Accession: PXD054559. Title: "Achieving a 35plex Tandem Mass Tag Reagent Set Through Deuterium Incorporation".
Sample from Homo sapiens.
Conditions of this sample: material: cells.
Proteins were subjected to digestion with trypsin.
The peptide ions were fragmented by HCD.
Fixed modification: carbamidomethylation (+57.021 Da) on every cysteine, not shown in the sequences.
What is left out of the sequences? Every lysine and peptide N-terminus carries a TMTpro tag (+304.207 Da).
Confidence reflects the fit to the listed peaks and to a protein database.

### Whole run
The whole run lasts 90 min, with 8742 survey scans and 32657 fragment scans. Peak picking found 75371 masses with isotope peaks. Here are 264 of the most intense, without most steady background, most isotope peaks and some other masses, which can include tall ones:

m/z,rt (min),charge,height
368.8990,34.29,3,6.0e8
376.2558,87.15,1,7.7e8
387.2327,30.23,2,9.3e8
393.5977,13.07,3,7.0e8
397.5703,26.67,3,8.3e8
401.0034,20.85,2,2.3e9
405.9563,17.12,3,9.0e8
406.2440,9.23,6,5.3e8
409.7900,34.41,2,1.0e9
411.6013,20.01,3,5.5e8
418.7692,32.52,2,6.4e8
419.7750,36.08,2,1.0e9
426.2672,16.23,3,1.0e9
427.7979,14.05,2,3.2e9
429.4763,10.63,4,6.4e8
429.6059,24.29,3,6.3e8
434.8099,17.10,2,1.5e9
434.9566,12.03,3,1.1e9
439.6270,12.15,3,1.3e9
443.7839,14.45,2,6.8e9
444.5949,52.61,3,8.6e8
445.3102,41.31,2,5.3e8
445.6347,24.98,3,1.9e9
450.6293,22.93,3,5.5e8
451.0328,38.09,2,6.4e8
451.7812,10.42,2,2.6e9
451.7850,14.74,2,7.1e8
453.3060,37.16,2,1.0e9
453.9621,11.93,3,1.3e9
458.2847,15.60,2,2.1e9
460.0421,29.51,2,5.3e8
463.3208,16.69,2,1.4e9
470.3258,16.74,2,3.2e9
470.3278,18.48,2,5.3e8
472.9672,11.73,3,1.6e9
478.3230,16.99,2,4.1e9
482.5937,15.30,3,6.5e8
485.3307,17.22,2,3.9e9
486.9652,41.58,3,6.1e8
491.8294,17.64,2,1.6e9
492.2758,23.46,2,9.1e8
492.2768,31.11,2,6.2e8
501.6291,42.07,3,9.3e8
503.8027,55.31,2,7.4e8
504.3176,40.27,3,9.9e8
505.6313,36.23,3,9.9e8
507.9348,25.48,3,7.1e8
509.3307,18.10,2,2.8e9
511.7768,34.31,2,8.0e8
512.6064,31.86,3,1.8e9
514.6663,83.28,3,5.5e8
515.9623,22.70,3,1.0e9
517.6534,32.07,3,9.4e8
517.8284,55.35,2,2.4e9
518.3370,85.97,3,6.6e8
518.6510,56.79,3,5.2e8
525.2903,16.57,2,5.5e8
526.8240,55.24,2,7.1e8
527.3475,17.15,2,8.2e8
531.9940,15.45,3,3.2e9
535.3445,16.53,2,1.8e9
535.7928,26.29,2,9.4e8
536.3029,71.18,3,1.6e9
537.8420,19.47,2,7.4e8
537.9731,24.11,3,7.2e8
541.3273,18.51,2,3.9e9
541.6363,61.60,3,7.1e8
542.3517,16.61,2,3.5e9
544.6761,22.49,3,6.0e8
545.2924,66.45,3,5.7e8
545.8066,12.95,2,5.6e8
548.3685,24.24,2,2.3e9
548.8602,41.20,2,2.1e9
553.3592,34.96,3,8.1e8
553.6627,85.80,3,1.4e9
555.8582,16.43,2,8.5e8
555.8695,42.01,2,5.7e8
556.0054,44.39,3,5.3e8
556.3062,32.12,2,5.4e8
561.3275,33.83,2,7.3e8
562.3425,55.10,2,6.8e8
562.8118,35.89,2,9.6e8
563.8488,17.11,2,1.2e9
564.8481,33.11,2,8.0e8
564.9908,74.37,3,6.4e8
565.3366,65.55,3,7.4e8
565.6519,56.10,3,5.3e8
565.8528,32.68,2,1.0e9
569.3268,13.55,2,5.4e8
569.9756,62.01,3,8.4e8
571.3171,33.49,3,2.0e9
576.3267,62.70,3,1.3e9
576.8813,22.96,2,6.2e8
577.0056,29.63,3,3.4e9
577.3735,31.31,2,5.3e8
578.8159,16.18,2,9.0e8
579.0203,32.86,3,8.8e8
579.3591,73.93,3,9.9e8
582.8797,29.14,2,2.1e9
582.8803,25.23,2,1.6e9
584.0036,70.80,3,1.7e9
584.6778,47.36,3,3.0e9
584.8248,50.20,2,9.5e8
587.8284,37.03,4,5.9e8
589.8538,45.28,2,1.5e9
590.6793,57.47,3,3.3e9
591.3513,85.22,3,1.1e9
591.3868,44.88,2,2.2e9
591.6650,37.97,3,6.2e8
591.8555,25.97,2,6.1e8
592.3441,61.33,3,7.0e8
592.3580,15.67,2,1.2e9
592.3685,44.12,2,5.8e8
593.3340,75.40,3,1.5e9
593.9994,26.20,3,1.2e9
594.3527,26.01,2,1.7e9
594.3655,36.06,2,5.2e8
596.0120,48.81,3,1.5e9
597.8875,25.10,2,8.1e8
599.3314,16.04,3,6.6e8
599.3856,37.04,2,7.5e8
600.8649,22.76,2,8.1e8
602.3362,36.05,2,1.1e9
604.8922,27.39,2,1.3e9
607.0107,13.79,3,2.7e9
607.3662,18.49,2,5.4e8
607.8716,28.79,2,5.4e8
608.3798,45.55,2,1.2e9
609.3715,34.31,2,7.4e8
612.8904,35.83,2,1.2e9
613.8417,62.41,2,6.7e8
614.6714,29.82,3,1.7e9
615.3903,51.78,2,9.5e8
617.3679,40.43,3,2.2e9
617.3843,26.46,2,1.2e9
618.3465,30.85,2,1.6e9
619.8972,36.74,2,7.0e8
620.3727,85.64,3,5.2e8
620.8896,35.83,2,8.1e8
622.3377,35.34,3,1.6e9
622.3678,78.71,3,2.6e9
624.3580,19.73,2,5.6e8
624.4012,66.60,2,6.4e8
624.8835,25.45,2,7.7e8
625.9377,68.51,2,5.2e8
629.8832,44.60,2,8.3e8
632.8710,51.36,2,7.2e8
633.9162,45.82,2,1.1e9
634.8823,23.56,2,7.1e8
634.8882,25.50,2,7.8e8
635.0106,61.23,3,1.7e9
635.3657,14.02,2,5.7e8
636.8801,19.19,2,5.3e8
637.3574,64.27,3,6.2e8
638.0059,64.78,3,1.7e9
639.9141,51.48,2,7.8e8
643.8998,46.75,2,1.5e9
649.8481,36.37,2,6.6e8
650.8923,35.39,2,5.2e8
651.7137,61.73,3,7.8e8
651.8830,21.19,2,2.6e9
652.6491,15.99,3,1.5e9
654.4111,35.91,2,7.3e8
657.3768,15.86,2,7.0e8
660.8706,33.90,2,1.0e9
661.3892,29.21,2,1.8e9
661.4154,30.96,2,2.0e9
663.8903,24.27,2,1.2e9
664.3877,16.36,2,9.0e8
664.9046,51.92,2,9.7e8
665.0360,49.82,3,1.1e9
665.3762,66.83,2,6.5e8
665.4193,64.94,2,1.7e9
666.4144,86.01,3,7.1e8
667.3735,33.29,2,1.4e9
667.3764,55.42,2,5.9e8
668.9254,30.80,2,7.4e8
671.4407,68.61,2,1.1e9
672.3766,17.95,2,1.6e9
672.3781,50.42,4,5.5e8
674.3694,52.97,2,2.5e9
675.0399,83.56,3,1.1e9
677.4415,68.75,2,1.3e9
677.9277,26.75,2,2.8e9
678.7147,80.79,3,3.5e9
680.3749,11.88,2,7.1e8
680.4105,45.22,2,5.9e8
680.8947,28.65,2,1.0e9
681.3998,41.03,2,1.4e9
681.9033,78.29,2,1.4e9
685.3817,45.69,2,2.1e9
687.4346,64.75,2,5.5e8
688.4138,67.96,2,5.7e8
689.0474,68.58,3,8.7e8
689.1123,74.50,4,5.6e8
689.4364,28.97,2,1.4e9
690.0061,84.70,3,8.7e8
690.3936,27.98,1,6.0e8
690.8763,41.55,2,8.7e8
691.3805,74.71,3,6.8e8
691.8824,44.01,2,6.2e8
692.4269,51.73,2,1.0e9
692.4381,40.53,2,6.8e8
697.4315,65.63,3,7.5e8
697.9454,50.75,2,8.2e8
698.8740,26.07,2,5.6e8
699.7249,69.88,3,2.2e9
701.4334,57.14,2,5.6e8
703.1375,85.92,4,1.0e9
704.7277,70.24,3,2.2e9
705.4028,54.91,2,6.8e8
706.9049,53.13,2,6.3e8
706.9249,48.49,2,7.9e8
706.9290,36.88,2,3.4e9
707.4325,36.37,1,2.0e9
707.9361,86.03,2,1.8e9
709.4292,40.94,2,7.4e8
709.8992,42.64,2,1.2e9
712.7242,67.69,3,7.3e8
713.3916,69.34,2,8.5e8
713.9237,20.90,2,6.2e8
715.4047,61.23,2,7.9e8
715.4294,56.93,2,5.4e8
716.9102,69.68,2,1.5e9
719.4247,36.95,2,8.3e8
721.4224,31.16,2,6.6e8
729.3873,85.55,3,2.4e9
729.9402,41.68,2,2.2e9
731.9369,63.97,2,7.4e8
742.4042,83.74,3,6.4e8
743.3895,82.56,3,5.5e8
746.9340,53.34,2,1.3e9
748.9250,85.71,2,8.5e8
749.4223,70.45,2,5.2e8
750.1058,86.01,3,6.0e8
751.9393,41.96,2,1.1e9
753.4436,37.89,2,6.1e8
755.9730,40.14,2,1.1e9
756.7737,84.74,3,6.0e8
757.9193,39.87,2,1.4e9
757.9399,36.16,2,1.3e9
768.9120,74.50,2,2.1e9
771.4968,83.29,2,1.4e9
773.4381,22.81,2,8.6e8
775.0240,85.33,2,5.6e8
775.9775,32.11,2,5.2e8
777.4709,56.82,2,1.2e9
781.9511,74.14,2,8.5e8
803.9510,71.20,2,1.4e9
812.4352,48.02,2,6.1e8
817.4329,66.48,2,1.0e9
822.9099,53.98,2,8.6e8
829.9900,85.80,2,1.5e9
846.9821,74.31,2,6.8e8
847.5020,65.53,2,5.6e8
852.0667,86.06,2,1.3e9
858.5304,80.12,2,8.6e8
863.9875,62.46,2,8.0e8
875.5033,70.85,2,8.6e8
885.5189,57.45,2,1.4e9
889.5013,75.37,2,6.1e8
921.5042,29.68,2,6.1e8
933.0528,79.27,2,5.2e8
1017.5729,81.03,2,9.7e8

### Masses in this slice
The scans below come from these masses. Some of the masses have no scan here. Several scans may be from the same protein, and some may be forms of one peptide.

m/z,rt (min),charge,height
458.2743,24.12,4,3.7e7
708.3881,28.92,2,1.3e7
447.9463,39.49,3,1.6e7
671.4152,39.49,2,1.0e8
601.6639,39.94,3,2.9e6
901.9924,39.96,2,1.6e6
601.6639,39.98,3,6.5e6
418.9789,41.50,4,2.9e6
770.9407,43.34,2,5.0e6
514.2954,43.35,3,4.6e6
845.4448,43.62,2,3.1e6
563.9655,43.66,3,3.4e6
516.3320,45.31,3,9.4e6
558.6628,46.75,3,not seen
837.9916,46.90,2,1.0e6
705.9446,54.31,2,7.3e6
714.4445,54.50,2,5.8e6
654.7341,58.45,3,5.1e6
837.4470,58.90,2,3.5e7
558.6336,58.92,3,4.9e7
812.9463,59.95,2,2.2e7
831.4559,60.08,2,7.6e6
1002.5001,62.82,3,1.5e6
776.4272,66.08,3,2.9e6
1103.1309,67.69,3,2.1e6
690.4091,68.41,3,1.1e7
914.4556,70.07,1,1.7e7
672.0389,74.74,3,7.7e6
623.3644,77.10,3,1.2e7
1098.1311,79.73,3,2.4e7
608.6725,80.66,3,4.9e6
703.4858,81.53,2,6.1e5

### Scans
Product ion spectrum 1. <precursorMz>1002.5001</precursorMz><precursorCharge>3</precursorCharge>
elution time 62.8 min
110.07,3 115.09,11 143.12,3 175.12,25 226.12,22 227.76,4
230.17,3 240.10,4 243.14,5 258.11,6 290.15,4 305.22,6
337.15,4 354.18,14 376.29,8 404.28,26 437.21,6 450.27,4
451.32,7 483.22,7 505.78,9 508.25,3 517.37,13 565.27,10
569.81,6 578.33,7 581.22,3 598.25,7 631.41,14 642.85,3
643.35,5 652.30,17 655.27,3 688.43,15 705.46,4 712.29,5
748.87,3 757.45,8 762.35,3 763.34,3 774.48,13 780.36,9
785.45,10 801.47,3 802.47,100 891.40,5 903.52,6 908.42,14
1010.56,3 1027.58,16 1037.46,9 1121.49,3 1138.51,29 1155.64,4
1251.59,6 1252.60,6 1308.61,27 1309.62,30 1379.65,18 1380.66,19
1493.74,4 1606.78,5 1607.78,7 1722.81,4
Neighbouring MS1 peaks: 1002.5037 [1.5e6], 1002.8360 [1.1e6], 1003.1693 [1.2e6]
Candidates, best first:
#1 VLNGNPQQEDGGLAGITEQQSGAFDR 0.99
Source protein: Nesprin-2 (SYNE2, Q8WXH0)
Fragment matches: 175.12 [y1+]; 290.15 [y2+]; 437.21 [y3+]; 508.25 [y4+]; 565.27 [y5+]; 652.30 [y6+]; 780.36 [y7+]; 908.42 [y8+]; 1037.46 [y9+]; 1138.51 [y10+]; 1251.59 [y11+]; 1308.61 [y12+]; 1379.65 [y13+]; 1606.78 [y16+]; 404.28 [b1+]; 517.37 [b2+]; 631.41 [b3+]; 688.43 [b4+]; 802.47 [b5+]; 1027.58 [b7+]; 1155.64 [b8+]; 762.35 [y7-H2O+]; 763.34 [y7-NH3+]; 891.40 [y8-NH3+]; 1121.49 [y10-NH3+]; 785.45 [b5-NH3+]; 1010.56 [b7-NH3+]; 376.29 [a1+]; 774.48 [a5+]; 226.12 [int PQ]; 240.10 [int QE-H2O]; 258.11 [int QE]; 354.18 [int PQQ]; 483.22 [int PQQE]; 598.25 [int PQQED]; 655.27 [int PQQEDG]; 305.22 [cleaved tag]; 1252.60 [y11+ iso1]; 1309.62 [y12+ iso1]; 1380.66 [y13+ iso1]; 1607.78 [y16+ iso1]

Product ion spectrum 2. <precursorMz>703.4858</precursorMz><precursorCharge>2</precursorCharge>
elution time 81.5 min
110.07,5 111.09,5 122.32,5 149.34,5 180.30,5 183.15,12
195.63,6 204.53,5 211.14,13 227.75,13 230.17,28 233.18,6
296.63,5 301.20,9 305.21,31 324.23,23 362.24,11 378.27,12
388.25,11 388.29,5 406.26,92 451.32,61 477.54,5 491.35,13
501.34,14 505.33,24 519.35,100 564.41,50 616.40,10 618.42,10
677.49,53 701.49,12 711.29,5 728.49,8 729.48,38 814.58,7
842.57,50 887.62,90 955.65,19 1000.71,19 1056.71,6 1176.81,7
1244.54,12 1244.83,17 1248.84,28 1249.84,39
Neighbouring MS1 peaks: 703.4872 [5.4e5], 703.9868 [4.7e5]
Candidates, best first:
#1 TLPILLK 0.99
Source protein: Lysosomal-trafficking regulator (LYST, Q99698)
Fragment matches: 451.32 [y1+]; 564.41 [y2+]; 677.49 [y3+]; 887.62 [y5+]; 1000.71 [y6+]; 406.26 [b1+]; 519.35 [b2+]; 616.40 [b3+]; 729.48 [b4+]; 842.57 [b5+]; 955.65 [b6+]; 501.34 [b2-H2O+]; 378.27 [a1+]; 491.35 [a2+]; 701.49 [a4+]; 814.58 [a5+]; 183.15 [int LP-CO]; 211.14 [int LP]; 324.23 [int LPI]; 305.21 [cleaved tag]

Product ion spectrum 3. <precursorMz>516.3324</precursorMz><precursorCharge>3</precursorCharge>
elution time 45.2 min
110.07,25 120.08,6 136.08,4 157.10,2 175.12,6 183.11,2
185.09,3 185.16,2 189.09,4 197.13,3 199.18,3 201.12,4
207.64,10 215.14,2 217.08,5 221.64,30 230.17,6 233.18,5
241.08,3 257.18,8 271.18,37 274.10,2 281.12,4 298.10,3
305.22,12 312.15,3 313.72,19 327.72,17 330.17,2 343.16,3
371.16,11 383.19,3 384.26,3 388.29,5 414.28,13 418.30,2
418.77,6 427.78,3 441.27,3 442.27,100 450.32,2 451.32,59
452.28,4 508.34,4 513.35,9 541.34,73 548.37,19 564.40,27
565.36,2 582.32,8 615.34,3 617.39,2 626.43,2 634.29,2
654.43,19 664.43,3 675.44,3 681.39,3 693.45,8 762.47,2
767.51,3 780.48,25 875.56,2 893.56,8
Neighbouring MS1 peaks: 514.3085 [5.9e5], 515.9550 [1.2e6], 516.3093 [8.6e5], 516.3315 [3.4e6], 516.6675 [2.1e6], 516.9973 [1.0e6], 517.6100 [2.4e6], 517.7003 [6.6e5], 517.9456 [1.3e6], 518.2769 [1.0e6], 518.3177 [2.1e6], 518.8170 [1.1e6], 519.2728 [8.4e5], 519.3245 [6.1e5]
Candidates, best first:
#1 HVILSEIK 0.99
Source protein: Ribosome quality control complex subunit TCF25 (TCF25, Q9BQ70)
Fragment matches: 451.32 [y1+]; 564.40 [y2+]; 693.45 [y3+]; 780.48 [y4+]; 893.56 [y5+]; 442.27 [b1+]; 221.64 [b1++]; 541.34 [b2+]; 271.18 [b2++]; 654.43 [b3+]; 327.72 [b3++]; 767.51 [b4+]; 384.26 [b4++]; 427.78 [b5++]; 675.44 [y3-H2O+]; 762.47 [y4-H2O+]; 875.56 [y5-H2O+]; 418.77 [b5-H2O++]; 414.28 [a1+]; 513.35 [a2+]; 626.43 [a3+]; 183.11 [int LS-H2O]; 189.09 [int SE-CO]; 201.12 [int LS]; 217.08 [int SE]; 312.15 [int LSE-H2O]; 330.17 [int LSE]; 110.07 [imm. H]; 305.22 [cleaved tag]

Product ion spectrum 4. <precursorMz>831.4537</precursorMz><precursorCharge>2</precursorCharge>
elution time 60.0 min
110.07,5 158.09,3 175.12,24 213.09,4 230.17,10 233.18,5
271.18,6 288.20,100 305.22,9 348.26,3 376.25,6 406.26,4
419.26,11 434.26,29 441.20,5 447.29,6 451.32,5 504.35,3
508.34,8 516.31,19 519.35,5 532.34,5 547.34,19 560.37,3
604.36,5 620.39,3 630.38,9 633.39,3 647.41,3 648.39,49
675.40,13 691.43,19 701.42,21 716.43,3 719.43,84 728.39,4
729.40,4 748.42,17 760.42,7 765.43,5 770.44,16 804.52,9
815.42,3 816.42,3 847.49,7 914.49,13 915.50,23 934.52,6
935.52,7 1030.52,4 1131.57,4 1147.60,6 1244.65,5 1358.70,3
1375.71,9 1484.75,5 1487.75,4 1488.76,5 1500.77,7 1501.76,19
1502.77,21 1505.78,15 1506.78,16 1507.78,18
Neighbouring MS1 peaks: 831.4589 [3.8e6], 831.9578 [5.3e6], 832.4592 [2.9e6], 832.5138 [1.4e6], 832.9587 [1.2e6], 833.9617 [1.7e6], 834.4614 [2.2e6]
Candidates, best first:
#1 NLTDVSPDLDIR 0.99
Source protein: Nesprin-2 (SYNE2, Q8WXH0)
Fragment matches: 175.12 [y1+]; 288.20 [y2+]; 516.31 [y4+]; 728.39 [y6+]; 815.42 [y7+]; 914.49 [y8+]; 419.26 [b1+]; 532.34 [b2+]; 633.39 [b3+]; 748.42 [b4+]; 847.49 [b5+]; 934.52 [b6+]; 158.09 [y1-NH3+]; 271.18 [y2-NH3+]; 504.35 [a2+]; 441.20 [int PDLD]; 305.22 [cleaved tag]; 935.52 [b6+ iso1]

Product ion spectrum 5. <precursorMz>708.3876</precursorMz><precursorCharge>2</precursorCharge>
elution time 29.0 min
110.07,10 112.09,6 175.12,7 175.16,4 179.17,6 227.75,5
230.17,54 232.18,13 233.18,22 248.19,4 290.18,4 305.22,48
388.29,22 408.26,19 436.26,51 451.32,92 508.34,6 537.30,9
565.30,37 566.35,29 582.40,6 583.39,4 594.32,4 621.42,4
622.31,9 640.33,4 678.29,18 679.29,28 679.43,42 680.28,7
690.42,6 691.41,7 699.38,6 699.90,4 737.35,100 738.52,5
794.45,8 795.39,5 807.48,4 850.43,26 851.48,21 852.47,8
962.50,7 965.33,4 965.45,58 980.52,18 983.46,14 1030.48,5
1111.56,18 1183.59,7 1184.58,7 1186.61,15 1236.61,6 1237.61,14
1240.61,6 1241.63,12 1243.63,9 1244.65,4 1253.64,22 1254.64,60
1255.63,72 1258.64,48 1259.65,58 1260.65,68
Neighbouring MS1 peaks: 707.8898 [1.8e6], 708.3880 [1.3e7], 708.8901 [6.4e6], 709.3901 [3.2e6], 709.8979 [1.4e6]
Candidates, best first:
#1 MEGDIDK 0.99
Source protein: Ganglioside-induced differentiation-associated protein 2 (GDAP2, Q9NXN4)
Fragment matches: 451.32 [y1+]; 566.35 [y2+]; 679.43 [y3+]; 851.48 [y5+]; 980.52 [y6+]; 436.26 [b1+]; 565.30 [b2+]; 622.31 [b3+]; 737.35 [b4+]; 850.43 [b5+]; 965.45 [b6+]; 962.50 [y6-H2O+]; 408.26 [a1+]; 537.30 [a2+]; 594.32 [a3+]; 699.38 [parent-H2O++]; 305.22 [cleaved tag]

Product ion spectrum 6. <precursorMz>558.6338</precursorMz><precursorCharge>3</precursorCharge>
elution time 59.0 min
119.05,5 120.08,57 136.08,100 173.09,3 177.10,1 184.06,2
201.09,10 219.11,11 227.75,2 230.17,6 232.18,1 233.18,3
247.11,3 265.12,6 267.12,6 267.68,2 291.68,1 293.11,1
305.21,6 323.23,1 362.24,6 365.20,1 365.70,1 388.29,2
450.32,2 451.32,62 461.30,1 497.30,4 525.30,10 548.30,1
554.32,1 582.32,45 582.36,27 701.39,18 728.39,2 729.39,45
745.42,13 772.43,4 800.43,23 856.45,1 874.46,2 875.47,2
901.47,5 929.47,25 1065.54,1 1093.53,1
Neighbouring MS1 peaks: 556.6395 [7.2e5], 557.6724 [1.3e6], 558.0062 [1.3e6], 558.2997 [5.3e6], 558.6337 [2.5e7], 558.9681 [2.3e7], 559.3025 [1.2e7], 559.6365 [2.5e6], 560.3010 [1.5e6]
Candidates, best first:
#1 GYGFAEYMK 0.99
Source protein: Isoform 2 of Ribonucleoprotein PTB-binding 1 (RAVER1, Q8IY67-2) (or a close relative)
Fragment matches: 451.32 [y1+]; 582.36 [y2+]; 291.68 [y2++]; 745.42 [y3+]; 874.46 [y4+]; 362.24 [b1+]; 525.30 [b2+]; 582.32 [b3+]; 729.39 [b4+]; 800.43 [b5+]; 929.47 [b6+]; 728.39 [y3-NH3+]; 856.45 [y4-H2O+]; 497.30 [a2+]; 554.32 [a3+]; 701.39 [a4+]; 772.43 [a5+]; 901.47 [a6+]; 173.09 [int AE-CO]; 201.09 [int AE]; 219.11 [int FA]; 265.12 [int EY-CO]; 293.11 [int EY]; 120.08 [imm. F]; 136.08 [imm. Y]; 305.21 [cleaved tag]; 875.47 [y4+ iso1]

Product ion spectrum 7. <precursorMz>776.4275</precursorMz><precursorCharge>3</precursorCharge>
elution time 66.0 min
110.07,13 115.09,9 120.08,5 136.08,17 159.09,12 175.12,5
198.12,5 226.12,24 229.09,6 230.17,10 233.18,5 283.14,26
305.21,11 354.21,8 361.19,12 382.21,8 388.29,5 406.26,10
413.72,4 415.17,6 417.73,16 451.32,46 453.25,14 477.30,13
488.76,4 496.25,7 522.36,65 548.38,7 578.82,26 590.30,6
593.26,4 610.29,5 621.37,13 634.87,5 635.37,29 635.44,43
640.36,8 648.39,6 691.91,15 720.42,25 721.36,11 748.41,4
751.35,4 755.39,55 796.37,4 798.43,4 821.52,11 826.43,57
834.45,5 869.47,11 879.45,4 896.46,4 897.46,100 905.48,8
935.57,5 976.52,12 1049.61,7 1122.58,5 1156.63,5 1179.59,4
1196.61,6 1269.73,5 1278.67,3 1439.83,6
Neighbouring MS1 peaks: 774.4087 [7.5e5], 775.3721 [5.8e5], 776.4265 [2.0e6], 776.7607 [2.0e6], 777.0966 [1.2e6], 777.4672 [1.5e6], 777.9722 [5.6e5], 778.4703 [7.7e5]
Candidates, best first:
#1 TAYDAAPQGVNNWLAK 0.99
Source protein: NIF3-like protein 1 (NIF3L1, Q9GZT8)
Fragment matches: 451.32 [y1+]; 522.36 [y2+]; 635.44 [y3+]; 821.52 [y4+]; 935.57 [y5+]; 1049.61 [y6+]; 406.26 [b1+]; 477.30 [b2+]; 640.36 [b3+]; 755.39 [b4+]; 826.43 [b5+]; 897.46 [b6+]; 1122.58 [b8+]; 1179.59 [b9+]; 1278.67 [b10+]; 879.45 [b6-H2O+]; 798.43 [a5+]; 869.47 [a6+]; 198.12 [int PQ-CO]; 226.12 [int PQ]; 229.09 [int NN]; 283.14 [int PQG]; 382.21 [int PQGV]; 415.17 [int NNW]; 496.25 [int PQGVN]; 610.29 [int PQGVNN]; 136.08 [imm. Y]; 159.09 [imm. W]; 305.21 [cleaved tag]

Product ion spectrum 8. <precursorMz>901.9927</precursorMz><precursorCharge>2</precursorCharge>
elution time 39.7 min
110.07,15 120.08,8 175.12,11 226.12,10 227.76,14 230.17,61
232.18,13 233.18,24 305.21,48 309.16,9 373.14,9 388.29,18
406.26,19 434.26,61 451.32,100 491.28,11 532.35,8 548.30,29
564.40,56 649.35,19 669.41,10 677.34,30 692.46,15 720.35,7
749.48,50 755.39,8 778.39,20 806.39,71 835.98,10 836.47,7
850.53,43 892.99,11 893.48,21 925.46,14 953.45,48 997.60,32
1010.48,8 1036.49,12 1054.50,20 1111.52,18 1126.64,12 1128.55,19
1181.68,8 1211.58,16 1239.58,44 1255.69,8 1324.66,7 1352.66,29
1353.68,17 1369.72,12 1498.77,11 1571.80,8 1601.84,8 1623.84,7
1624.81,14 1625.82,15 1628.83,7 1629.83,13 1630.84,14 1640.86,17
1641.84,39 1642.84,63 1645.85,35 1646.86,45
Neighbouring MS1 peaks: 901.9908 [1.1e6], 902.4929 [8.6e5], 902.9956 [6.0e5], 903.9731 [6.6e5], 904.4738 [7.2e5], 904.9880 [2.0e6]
Candidates, best first:
#1 ENEEFTGQLK 0.99
Source protein: Nesprin-2 (SYNE2, Q8WXH0)
Fragment matches: 451.32 [y1+]; 564.40 [y2+]; 692.46 [y3+]; 749.48 [y4+]; 850.53 [y5+]; 997.60 [y6+]; 1126.64 [y7+]; 1255.69 [y8+]; 1369.72 [y9+]; 434.26 [b1+]; 548.30 [b2+]; 677.34 [b3+]; 806.39 [b4+]; 953.45 [b5+]; 1054.50 [b6+]; 1111.52 [b7+]; 1239.58 [b8+]; 1352.66 [b9+]; 1036.49 [b6-H2O+]; 406.26 [a1+]; 649.35 [a3+]; 778.39 [a4+]; 925.46 [a5+]; 1211.58 [a8+]; 892.99 [parent-H2O++]; 893.48 [parent-NH3++]; 373.14 [int NEE]; 120.08 [imm. F]; 305.21 [cleaved tag]

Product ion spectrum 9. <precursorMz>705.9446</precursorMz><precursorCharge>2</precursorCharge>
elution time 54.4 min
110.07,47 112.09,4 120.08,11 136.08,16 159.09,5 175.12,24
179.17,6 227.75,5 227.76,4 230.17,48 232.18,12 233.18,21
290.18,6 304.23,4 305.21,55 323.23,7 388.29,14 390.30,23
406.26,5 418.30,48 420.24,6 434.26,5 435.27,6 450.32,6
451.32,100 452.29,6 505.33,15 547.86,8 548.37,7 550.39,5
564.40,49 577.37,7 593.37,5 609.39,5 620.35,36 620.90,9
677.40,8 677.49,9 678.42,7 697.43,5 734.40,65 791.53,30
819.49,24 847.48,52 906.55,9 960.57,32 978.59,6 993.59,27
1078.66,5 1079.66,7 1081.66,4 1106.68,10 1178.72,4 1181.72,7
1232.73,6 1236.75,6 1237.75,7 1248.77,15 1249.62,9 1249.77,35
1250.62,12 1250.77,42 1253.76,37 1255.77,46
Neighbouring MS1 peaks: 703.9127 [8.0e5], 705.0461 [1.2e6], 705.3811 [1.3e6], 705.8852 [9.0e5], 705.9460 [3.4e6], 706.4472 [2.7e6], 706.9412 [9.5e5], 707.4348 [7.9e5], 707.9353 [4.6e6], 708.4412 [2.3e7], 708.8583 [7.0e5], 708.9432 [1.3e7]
Candidates, best first:
#1 LSDNILK 0.99
Source protein: Nesprin-2 (SYNE2, Q8WXH0)
Fragment matches: 451.32 [y1+]; 564.40 [y2+]; 677.49 [y3+]; 791.53 [y4+]; 906.55 [y5+]; 993.59 [y6+]; 418.30 [b1+]; 505.33 [b2+]; 620.35 [b3+]; 734.40 [b4+]; 847.48 [b5+]; 960.57 [b6+]; 390.30 [a1+]; 819.49 [a5+]; 697.43 [parent-NH3++]; 305.21 [cleaved tag]

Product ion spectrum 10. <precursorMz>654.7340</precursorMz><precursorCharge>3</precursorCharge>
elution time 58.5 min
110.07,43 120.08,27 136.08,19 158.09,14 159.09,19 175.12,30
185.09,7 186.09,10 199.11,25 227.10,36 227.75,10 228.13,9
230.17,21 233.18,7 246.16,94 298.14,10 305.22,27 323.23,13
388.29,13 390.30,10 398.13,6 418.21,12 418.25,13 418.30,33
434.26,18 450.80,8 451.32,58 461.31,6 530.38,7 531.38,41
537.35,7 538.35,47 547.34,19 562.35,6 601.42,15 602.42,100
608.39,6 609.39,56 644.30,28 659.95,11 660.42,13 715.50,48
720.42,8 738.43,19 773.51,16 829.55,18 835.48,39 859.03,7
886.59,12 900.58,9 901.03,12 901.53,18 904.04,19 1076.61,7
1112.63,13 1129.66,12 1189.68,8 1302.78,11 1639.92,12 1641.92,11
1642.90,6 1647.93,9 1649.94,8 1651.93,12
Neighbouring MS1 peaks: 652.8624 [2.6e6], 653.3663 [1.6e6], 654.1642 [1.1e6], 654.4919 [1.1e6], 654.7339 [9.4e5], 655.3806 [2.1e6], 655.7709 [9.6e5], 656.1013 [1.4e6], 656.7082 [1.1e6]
Candidates, best first:
#1 EIILLKPEGDAR 0.99
Source protein: Nesprin-2 (SYNE2, Q8WXH0)
Fragment matches: 175.12 [y1+]; 246.16 [y2+]; 418.21 [y4+]; 644.30 [y6+]; 1076.61 [y7+]; 1189.68 [y8+]; 1302.78 [y9+]; 434.26 [b1+]; 547.34 [b2+]; 660.42 [b3+]; 773.51 [b4+]; 886.59 [b5+]; 659.95 [b6++]; 859.03 [b10++]; 158.09 [y1-NH3+]; 305.22 [cleaved tag]

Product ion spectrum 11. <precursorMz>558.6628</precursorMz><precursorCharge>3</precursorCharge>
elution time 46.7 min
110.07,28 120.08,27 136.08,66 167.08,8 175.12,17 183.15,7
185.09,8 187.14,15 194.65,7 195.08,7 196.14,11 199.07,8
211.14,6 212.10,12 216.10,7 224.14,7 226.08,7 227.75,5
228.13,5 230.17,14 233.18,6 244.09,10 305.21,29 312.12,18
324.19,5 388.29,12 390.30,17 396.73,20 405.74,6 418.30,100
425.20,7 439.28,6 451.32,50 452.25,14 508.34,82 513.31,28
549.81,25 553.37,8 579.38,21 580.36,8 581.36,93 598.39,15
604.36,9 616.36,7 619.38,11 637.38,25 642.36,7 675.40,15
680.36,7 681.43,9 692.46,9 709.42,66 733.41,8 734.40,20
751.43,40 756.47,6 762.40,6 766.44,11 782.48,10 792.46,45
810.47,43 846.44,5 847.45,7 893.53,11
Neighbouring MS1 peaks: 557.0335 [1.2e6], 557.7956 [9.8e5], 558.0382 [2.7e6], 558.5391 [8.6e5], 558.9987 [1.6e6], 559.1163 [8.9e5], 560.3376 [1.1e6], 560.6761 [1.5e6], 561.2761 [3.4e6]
Candidates, best first:
#1 LYQTLNEGK 0.99
Source protein: Nesprin-2 (SYNE2, Q8WXH0)
Fragment matches: 451.32 [y1+]; 508.34 [y2+]; 637.38 [y3+]; 751.43 [y4+]; 418.30 [b1+]; 581.36 [b2+]; 709.42 [b3+]; 810.47 [b4+]; 619.38 [y3-H2O+]; 734.40 [y4-NH3+]; 792.46 [b4-H2O+]; 390.30 [a1+]; 553.37 [a2+]; 681.43 [a3+]; 782.48 [a4+]; 216.10 [int NE-CO]; 226.08 [int NE-H2O]; 228.13 [int LN]; 244.09 [int NE]; 136.08 [imm. Y]; 305.21 [cleaved tag]

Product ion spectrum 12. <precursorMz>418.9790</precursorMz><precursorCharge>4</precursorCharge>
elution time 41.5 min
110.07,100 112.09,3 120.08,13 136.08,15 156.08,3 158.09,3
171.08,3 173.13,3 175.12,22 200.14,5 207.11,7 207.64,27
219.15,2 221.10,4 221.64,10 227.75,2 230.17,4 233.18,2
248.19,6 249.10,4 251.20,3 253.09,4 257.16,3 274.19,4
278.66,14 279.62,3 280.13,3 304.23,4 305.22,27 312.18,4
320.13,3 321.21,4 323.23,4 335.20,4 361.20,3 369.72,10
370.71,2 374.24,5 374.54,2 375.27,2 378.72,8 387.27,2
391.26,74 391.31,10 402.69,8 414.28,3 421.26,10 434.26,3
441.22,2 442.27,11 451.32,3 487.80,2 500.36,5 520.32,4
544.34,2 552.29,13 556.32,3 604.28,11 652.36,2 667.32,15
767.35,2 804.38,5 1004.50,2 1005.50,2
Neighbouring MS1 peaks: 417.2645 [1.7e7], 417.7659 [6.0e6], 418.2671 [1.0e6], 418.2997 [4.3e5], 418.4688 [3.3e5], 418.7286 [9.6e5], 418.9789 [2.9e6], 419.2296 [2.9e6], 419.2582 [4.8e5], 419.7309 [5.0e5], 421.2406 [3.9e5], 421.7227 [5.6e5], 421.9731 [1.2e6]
Candidates, best first:
#1 HNLSLHDMFVR 0.99
Source protein: Forkhead box protein M1 (FOXM1, Q08050)
Fragment matches: 175.12 [y1+]; 274.19 [y2+]; 421.26 [y3+]; 552.29 [y4+]; 667.32 [y5+]; 804.38 [y6+]; 402.69 [y6++]; 1004.50 [y8+]; 442.27 [b1+]; 221.64 [b1++]; 556.32 [b2+]; 278.66 [b2++]; 335.20 [b3++]; 378.72 [b4++]; 374.54 [b7+++]; 158.09 [y1-NH3+]; 257.16 [y2-NH3+]; 369.72 [b4-H2O++]; 414.28 [a1+]; 253.09 [int HD]; 110.07 [imm. H]; 112.09 [imm. R-NH3]; 120.08 [imm. F]; 305.22 [cleaved tag]; 1005.50 [y8+ iso1]

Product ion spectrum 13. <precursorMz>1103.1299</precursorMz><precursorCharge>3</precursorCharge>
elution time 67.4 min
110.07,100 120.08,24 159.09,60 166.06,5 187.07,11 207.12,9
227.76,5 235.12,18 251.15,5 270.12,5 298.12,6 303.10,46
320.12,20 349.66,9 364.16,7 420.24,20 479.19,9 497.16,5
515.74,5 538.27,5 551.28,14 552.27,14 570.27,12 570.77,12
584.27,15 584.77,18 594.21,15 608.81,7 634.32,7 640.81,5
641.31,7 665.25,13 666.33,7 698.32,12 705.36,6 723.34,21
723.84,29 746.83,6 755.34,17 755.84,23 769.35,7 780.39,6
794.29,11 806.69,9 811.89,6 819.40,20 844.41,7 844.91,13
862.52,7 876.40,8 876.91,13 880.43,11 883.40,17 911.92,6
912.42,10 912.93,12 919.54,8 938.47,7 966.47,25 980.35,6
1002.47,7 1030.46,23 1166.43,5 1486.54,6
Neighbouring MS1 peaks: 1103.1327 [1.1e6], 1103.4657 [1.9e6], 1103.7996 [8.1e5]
Candidates, best first:
#1 DMM(ox)ANFHLNDLEAPHEDDAEGEGEWD 0.98
Source protein: Ribosome quality control complex subunit TCF25 (TCF25, Q9BQ70)
Fragment matches: 320.12 [y2+]; 420.24 [b1+]; 551.28 [b2+]; 698.32 [b3+]; 769.35 [b4+]; 883.40 [b5+]; 1030.46 [b6+]; 584.27 [b7++]; 640.81 [b8++]; 755.34 [b10++]; 811.89 [b11++]; 876.40 [b12++]; 911.92 [b13++]; 634.32 [b3-CH4SO+]; 705.36 [b4-CH4SO+]; 819.40 [b5-CH4SO+]; 966.47 [b6-CH4SO+]; 746.83 [b10-NH3++]; 1002.47 [a6+]; 187.07 [int DA]; 207.12 [int PH-CO]; 235.12 [int PH]; 251.15 [int HL]; 364.16 [int PHE]; 479.19 [int PHED]; 497.16 [int HEDD]; 594.21 [int PHEDD]; 665.25 [int PHEDDA]; 110.07 [imm. H]; 120.08 [imm. F]; 159.09 [imm. W]; 584.77 [b7++ iso1]; 641.31 [b8++ iso1]; 755.84 [b10++ iso1]; 876.91 [b12++ iso1]; 912.42 [b13++ iso1]; 912.93 [b13++ iso2]

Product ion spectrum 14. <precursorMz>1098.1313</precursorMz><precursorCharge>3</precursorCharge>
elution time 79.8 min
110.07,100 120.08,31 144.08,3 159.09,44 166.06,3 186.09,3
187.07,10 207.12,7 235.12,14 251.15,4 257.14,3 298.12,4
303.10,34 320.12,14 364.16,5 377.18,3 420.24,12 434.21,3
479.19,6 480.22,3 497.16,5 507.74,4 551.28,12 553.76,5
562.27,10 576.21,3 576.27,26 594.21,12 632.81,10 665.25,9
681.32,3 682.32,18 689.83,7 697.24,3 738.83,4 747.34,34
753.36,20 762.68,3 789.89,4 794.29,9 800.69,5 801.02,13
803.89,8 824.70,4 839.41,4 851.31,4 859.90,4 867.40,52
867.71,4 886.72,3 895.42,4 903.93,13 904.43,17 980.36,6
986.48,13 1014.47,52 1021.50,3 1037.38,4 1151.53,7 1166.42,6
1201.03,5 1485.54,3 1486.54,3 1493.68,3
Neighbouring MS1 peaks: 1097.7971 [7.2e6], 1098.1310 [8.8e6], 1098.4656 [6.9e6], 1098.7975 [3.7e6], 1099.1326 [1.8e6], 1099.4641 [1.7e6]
Candidates, best first:
#1 DMMANFHLNDLEAPHEDDAEGEGEWD selected as M+1 0.99
Source protein: Ribosome quality control complex subunit TCF25 (TCF25, Q9BQ70)
Fragment matches: 320.12 [y2+]; 1485.54 [y13+]; 420.24 [b1+]; 551.28 [b2+]; 682.32 [b3+]; 753.36 [b4+]; 867.40 [b5+]; 1014.47 [b6+]; 1151.53 [b7+]; 576.27 [b7++]; 632.81 [b8++]; 689.83 [b9++]; 1493.68 [b10+]; 747.34 [b10++]; 803.89 [b11++]; 903.93 [b13++]; 681.32 [b9-NH3++]; 738.83 [b10-NH3++]; 859.90 [b12-NH3++]; 895.42 [b13-NH3++]; 839.41 [a5+]; 986.48 [a6+]; 186.09 [int AN]; 187.07 [int DA]; 207.12 [int PH-CO]; 235.12 [int PH]; 251.15 [int HL]; 364.16 [int PHE]; 479.19 [int PHED]; 480.22 [int HLND]; 497.16 [int HEDD]; 594.21 [int PHEDD]; 665.25 [int PHEDDA]; 110.07 [imm. H]; 120.08 [imm. F]; 159.09 [imm. W]; 904.43 [b13++ iso1]; 1486.54 [y13+ iso1]

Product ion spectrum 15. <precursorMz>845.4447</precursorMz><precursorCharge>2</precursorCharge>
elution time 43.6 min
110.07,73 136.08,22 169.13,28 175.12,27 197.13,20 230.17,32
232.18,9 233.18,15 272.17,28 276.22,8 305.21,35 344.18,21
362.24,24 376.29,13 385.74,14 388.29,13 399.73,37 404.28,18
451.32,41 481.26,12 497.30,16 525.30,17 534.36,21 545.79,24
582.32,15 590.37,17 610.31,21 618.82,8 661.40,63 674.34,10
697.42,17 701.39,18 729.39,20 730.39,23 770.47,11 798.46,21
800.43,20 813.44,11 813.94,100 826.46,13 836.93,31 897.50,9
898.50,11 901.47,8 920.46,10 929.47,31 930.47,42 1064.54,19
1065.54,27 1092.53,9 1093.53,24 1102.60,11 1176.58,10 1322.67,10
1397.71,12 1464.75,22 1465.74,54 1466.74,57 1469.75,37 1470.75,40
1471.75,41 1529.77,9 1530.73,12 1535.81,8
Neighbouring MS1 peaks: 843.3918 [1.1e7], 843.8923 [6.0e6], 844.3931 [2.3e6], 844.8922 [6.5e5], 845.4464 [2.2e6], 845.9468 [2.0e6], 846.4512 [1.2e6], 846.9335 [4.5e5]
Compared with scan 6, the neutral mass is about 16.00 Da heavier. Recurring here: scan 6's b1+, b2+, b3+, b4+, b5+, b6+ and y1+.
Candidates, best first:
#1 GYGFAEYM(ox)K 0.99
Source protein: Isoform 2 of Ribonucleoprotein PTB-binding 1 (RAVER1, Q8IY67-2) (or a close relative)
Fragment matches: 451.32 [y1+]; 362.24 [b1+]; 525.30 [b2+]; 582.32 [b3+]; 729.39 [b4+]; 800.43 [b5+]; 929.47 [b6+]; 1092.53 [b7+]; 534.36 [y2-CH4SO+]; 697.42 [y3-CH4SO+]; 826.46 [y4-CH4SO+]; 897.50 [y5-CH4SO+]; 545.79 [y6-H2O++]; 497.30 [a2+]; 701.39 [a4+]; 901.47 [a6+]; 1064.54 [a7+]; 836.93 [parent-NH3++]; 136.08 [imm. Y]; 305.21 [cleaved tag]

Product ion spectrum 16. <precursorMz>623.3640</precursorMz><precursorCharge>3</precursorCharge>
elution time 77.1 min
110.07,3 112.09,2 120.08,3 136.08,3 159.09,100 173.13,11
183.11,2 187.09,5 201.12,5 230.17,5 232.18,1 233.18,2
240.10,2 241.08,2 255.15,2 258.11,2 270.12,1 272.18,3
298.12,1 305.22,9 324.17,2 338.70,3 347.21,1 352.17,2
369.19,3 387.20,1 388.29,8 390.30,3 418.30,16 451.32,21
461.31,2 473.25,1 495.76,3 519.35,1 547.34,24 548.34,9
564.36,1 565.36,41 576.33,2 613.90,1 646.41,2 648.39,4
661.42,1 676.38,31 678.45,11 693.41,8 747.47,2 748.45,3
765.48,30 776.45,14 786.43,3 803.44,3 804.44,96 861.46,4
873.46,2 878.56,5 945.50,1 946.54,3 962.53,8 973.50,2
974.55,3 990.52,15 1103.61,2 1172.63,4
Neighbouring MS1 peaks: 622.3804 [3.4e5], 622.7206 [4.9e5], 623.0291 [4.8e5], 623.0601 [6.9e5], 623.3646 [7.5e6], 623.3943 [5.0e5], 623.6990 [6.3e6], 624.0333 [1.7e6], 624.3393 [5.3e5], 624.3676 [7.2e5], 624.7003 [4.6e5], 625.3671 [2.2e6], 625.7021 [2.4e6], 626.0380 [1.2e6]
Candidates, best first:
#1 LEEQWLSLNK 0.99
Source protein: Nesprin-2 (SYNE2, Q8WXH0)
Fragment matches: 451.32 [y1+]; 565.36 [y2+]; 678.45 [y3+]; 765.48 [y4+]; 878.56 [y5+]; 418.30 [b1+]; 547.34 [b2+]; 676.38 [b3+]; 804.44 [b4+]; 990.52 [b5+]; 1103.61 [b6+]; 548.34 [y2-NH3+]; 661.42 [y3-NH3+]; 747.47 [y4-H2O+]; 748.45 [y4-NH3+]; 786.43 [b4-H2O+]; 973.50 [b5-NH3+]; 1172.63 [b7-H2O+]; 390.30 [a1+]; 519.35 [a2+]; 648.39 [a3+]; 776.45 [a4+]; 962.53 [a5+]; 173.13 [int LS-CO]; 183.11 [int LS-H2O]; 201.12 [int LS]; 240.10 [int EQ-H2O]; 258.11 [int EQ]; 369.19 [int WLS-H2O]; 387.20 [int WLS]; 159.09 [imm. W]; 305.22 [cleaved tag]

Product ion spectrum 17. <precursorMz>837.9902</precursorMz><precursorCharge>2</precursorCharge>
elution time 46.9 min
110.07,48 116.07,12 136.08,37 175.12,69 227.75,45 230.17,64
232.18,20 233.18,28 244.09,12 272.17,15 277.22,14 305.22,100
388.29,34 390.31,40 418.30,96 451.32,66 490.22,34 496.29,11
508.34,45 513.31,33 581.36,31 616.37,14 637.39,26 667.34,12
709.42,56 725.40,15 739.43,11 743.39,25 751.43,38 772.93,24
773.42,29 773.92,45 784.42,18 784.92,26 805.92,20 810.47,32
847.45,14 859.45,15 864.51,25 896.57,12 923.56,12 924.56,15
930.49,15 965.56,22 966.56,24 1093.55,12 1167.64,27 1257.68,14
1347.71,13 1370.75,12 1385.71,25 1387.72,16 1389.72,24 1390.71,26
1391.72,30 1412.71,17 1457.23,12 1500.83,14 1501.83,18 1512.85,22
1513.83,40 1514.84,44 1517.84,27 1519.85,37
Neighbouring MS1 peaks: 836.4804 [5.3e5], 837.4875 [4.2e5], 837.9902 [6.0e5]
Candidates, best first:
#1 LYQTLNEGK selected as M+1 0.99
Source protein: Nesprin-2 (SYNE2, Q8WXH0)
Fragment matches: 451.32 [y1+]; 508.34 [y2+]; 637.39 [y3+]; 751.43 [y4+]; 864.51 [y5+]; 965.56 [y6+]; 418.30 [b1+]; 581.36 [b2+]; 709.42 [b3+]; 810.47 [b4+]; 923.56 [b5+]; 390.31 [a1+]; 136.08 [imm. Y]; 305.22 [cleaved tag]; 924.56 [b5+ iso1]; 966.56 [y6+ iso1]

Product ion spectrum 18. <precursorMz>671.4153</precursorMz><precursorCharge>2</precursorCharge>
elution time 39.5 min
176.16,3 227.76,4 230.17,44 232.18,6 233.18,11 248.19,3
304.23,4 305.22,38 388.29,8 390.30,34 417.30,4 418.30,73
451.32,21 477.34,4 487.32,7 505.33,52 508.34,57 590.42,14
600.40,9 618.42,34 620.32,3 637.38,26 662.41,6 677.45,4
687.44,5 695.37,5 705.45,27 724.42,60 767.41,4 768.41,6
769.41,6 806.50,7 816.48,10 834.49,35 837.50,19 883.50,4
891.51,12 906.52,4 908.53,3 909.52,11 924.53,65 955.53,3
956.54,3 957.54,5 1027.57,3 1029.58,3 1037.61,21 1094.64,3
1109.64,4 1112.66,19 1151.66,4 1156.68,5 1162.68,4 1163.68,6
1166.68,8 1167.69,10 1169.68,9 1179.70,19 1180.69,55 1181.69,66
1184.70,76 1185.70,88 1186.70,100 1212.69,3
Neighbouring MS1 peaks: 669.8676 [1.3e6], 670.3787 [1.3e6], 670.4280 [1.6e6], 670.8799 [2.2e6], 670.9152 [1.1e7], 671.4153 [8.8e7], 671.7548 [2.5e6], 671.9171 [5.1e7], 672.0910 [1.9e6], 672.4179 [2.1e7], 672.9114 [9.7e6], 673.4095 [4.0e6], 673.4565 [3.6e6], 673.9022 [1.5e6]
Candidates, best first:
#1 LSLSEGK 0.99
Source protein: Cytokine-like nuclear factor N-PAC (GLYR1, Q49A26)
Fragment matches: 451.32 [y1+]; 508.34 [y2+]; 637.38 [y3+]; 724.42 [y4+]; 837.50 [y5+]; 924.53 [y6+]; 418.30 [b1+]; 505.33 [b2+]; 618.42 [b3+]; 705.45 [b4+]; 834.49 [b5+]; 891.51 [b6+]; 906.52 [y6-H2O+]; 487.32 [b2-H2O+]; 600.40 [b3-H2O+]; 687.44 [b4-H2O+]; 816.48 [b5-H2O+]; 390.30 [a1+]; 477.34 [a2+]; 590.42 [a3+]; 677.45 [a4+]; 806.50 [a5+]; 662.41 [parent-H2O++]; 305.22 [cleaved tag]

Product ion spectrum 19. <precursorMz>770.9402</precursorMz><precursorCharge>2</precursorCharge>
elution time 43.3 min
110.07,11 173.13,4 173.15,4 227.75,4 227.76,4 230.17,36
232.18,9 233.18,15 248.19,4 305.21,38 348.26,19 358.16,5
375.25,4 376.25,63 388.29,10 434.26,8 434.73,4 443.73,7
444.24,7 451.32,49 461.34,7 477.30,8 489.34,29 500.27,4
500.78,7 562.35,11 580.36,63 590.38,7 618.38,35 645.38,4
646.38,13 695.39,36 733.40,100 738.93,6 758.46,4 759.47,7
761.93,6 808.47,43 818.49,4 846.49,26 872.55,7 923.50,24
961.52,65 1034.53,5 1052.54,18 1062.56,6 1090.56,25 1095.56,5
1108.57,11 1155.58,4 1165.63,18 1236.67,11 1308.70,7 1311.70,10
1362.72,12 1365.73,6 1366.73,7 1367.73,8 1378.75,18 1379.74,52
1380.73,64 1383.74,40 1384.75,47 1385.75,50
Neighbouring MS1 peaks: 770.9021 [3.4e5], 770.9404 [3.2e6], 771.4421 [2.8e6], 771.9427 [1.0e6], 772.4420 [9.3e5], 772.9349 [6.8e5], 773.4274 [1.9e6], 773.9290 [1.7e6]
Candidates, best first:
#1 ALEDIDEK 0.99
Source protein: Nesprin-2 (SYNE2, Q8WXH0)
Fragment matches: 451.32 [y1+]; 580.36 [y2+]; 695.39 [y3+]; 808.47 [y4+]; 923.50 [y5+]; 1052.54 [y6+]; 1165.63 [y7+]; 376.25 [b1+]; 489.34 [b2+]; 618.38 [b3+]; 733.40 [b4+]; 846.49 [b5+]; 961.52 [b6+]; 1090.56 [b7+]; 562.35 [y2-H2O+]; 1034.53 [y6-H2O+]; 348.26 [a1+]; 461.34 [a2+]; 590.38 [a3+]; 818.49 [a5+]; 1062.56 [a7+]; 761.93 [parent-H2O++]; 358.16 [int LED]; 305.21 [cleaved tag]

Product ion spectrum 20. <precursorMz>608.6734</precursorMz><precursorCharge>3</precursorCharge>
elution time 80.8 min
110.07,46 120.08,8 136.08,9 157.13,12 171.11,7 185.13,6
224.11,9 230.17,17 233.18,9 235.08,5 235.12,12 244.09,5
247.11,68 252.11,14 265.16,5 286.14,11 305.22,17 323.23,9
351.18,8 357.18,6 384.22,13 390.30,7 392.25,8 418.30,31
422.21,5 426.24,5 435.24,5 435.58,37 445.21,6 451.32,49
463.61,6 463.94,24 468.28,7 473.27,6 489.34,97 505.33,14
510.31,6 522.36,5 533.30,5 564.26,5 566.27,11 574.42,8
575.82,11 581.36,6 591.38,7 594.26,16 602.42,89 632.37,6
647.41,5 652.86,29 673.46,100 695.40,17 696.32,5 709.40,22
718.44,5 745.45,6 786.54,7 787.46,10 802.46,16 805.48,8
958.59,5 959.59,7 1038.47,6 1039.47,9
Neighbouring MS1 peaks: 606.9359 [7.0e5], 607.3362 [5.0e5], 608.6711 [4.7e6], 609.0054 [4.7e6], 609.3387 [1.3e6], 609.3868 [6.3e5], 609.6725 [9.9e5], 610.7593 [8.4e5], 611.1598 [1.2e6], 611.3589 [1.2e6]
Candidates, best first:
#1 LAIALGDAVNHPTPM 0.99
Source protein: Cytokine-like nuclear factor N-PAC (GLYR1, Q49A26)
Fragment matches: 247.11 [y2+]; 445.21 [y4+]; 696.32 [y6+]; 1038.47 [y10+]; 418.30 [b1+]; 489.34 [b2+]; 602.42 [b3+]; 673.46 [b4+]; 786.54 [b5+]; 958.59 [b7+]; 564.26 [y5-H2O+]; 390.30 [a1+]; 574.42 [a3+]; 157.13 [int AI-CO]; 171.11 [int LG]; 185.13 [int AI]; 224.11 [int NH-CO]; 235.12 [int HP]; 244.09 [int GDA]; 252.11 [int NH]; 286.14 [int LGD]; 351.18 [int VNH]; 357.18 [int ALGD]; 422.21 [int AVNH]; 110.07 [imm. H]; 305.22 [cleaved tag]

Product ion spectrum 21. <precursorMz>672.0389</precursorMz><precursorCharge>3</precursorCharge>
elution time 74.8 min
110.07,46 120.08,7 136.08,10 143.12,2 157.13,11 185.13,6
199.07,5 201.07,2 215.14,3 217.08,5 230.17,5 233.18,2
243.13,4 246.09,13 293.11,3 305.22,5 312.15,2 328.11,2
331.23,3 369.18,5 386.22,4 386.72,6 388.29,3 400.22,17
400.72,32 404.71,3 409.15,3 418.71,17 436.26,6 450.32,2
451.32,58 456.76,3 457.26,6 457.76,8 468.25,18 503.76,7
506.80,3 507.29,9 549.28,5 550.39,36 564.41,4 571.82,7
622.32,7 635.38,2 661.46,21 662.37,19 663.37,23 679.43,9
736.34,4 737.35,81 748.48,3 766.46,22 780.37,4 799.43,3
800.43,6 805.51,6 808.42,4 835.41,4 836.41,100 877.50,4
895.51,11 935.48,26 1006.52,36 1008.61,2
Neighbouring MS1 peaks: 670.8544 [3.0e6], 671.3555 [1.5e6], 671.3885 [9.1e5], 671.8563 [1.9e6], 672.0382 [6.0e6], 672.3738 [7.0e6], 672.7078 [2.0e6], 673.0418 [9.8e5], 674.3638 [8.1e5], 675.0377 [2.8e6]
Candidates, best first:
#1 MADDVVAIESEVK 0.99
Source protein: Nesprin-2 (SYNE2, Q8WXH0)
Fragment matches: 451.32 [y1+]; 550.39 [y2+]; 679.43 [y3+]; 766.46 [y4+]; 895.51 [y5+]; 436.26 [b1+]; 507.29 [b2+]; 622.32 [b3+]; 737.35 [b4+]; 836.41 [b5+]; 935.48 [b6+]; 1006.52 [b7+]; 877.50 [y5-H2O+]; 808.42 [a5+]; 157.13 [int AI-CO]; 185.13 [int AI]; 199.07 [int ES-H2O]; 215.14 [int IE-CO]; 217.08 [int ES]; 243.13 [int IE]; 305.22 [cleaved tag]

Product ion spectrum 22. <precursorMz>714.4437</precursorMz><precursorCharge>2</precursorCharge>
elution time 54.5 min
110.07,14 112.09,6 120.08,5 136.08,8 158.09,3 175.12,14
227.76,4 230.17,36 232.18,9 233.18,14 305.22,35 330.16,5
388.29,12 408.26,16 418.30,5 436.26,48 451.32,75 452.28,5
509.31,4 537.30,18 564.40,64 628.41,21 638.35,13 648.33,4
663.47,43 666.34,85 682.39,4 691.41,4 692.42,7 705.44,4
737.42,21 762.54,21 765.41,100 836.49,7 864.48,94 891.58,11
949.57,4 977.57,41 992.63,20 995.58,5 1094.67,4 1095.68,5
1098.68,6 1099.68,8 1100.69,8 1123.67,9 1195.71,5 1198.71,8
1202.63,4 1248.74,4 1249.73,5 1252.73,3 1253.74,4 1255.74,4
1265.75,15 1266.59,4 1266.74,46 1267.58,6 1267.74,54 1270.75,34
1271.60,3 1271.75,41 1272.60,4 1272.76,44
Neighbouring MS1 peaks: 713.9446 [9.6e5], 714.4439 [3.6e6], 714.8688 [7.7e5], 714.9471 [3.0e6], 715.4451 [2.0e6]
Candidates, best first:
#1 MTEVVLK 0.99
Source protein: Nesprin-2 (SYNE2, Q8WXH0)
Fragment matches: 451.32 [y1+]; 564.40 [y2+]; 663.47 [y3+]; 762.54 [y4+]; 891.58 [y5+]; 992.63 [y6+]; 436.26 [b1+]; 537.30 [b2+]; 666.34 [b3+]; 765.41 [b4+]; 864.48 [b5+]; 977.57 [b6+]; 648.33 [b3-H2O+]; 408.26 [a1+]; 509.31 [a2+]; 638.35 [a3+]; 737.42 [a4+]; 836.49 [a5+]; 949.57 [a6+]; 705.44 [parent-H2O++]; 330.16 [int TEV]; 305.22 [cleaved tag]

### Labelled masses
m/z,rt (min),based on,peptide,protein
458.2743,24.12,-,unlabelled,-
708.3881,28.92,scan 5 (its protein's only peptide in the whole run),MEGDIDK,GDAP2 (rests on one peptide)
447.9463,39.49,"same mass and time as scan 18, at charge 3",LSLSEGK,GLYR1
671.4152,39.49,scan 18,LSLSEGK,GLYR1
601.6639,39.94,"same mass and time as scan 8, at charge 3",ENEEFTGQLK,SYNE2
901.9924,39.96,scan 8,ENEEFTGQLK,SYNE2
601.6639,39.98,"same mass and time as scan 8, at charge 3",ENEEFTGQLK,SYNE2
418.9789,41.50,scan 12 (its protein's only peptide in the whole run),HNLSLHDMFVR,FOXM1 (rests on one peptide)
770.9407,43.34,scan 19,ALEDIDEK,SYNE2
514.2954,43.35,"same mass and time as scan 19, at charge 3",ALEDIDEK,SYNE2
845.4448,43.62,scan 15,GYGFAEYM(ox)K,RAVER1 (or a close relative)
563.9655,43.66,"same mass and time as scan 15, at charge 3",GYGFAEYM(ox)K,RAVER1 (or a close relative)
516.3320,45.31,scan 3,HVILSEIK,TCF25
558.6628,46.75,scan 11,LYQTLNEGK,SYNE2
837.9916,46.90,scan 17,LYQTLNEGK selected as M+1,SYNE2
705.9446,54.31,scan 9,LSDNILK,SYNE2
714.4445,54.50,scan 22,MTEVVLK,SYNE2
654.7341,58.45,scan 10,EIILLKPEGDAR,SYNE2
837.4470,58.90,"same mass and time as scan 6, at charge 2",GYGFAEYMK,RAVER1 (or a close relative)
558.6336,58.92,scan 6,GYGFAEYMK,RAVER1 (or a close relative)
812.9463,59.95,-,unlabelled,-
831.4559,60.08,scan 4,NLTDVSPDLDIR,SYNE2
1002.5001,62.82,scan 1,VLNGNPQQEDGGLAGITEQQSGAFDR,SYNE2
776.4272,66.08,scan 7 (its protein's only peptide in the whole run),TAYDAAPQGVNNWLAK,NIF3L1 (rests on one peptide)
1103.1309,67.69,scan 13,DMM(ox)ANFHLNDLEAPHEDDAEGEGEWD,TCF25
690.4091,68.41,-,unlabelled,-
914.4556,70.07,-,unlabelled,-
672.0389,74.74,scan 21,MADDVVAIESEVK,SYNE2
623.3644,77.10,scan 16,LEEQWLSLNK,SYNE2
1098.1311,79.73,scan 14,DMMANFHLNDLEAPHEDDAEGEGEWD selected as M+1,TCF25
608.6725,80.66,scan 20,LAIALGDAVNHPTPM,GLYR1
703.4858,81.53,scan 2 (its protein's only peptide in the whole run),TLPILLK,LYST (rests on one peptide)

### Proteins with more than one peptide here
- Scans 1, 4, 8, 9, 10, 11, 16, 17, 19, 21 and 22: 10 peptides of Nesprin-2 (SYNE2, Q8WXH0). These scans cover residues 725-734, 836-847, 949-955, 2085-2096, 3065-3071, 3667-3674, 3888-3900, 4895-4903, 4921-4930 and 6509-6534 of its 6885 residues.
- Scans 3, 13 and 14: 2 peptides of Ribosome quality control complex subunit TCF25 (TCF25, Q9BQ70). These scans cover residues 558-565 and 651-676 of its 676 residues.
- Scans 18 and 20: 2 peptides of Cytokine-like nuclear factor N-PAC (GLYR1, Q49A26). These scans cover residues 129-135 and 509-523 of its 553 residues.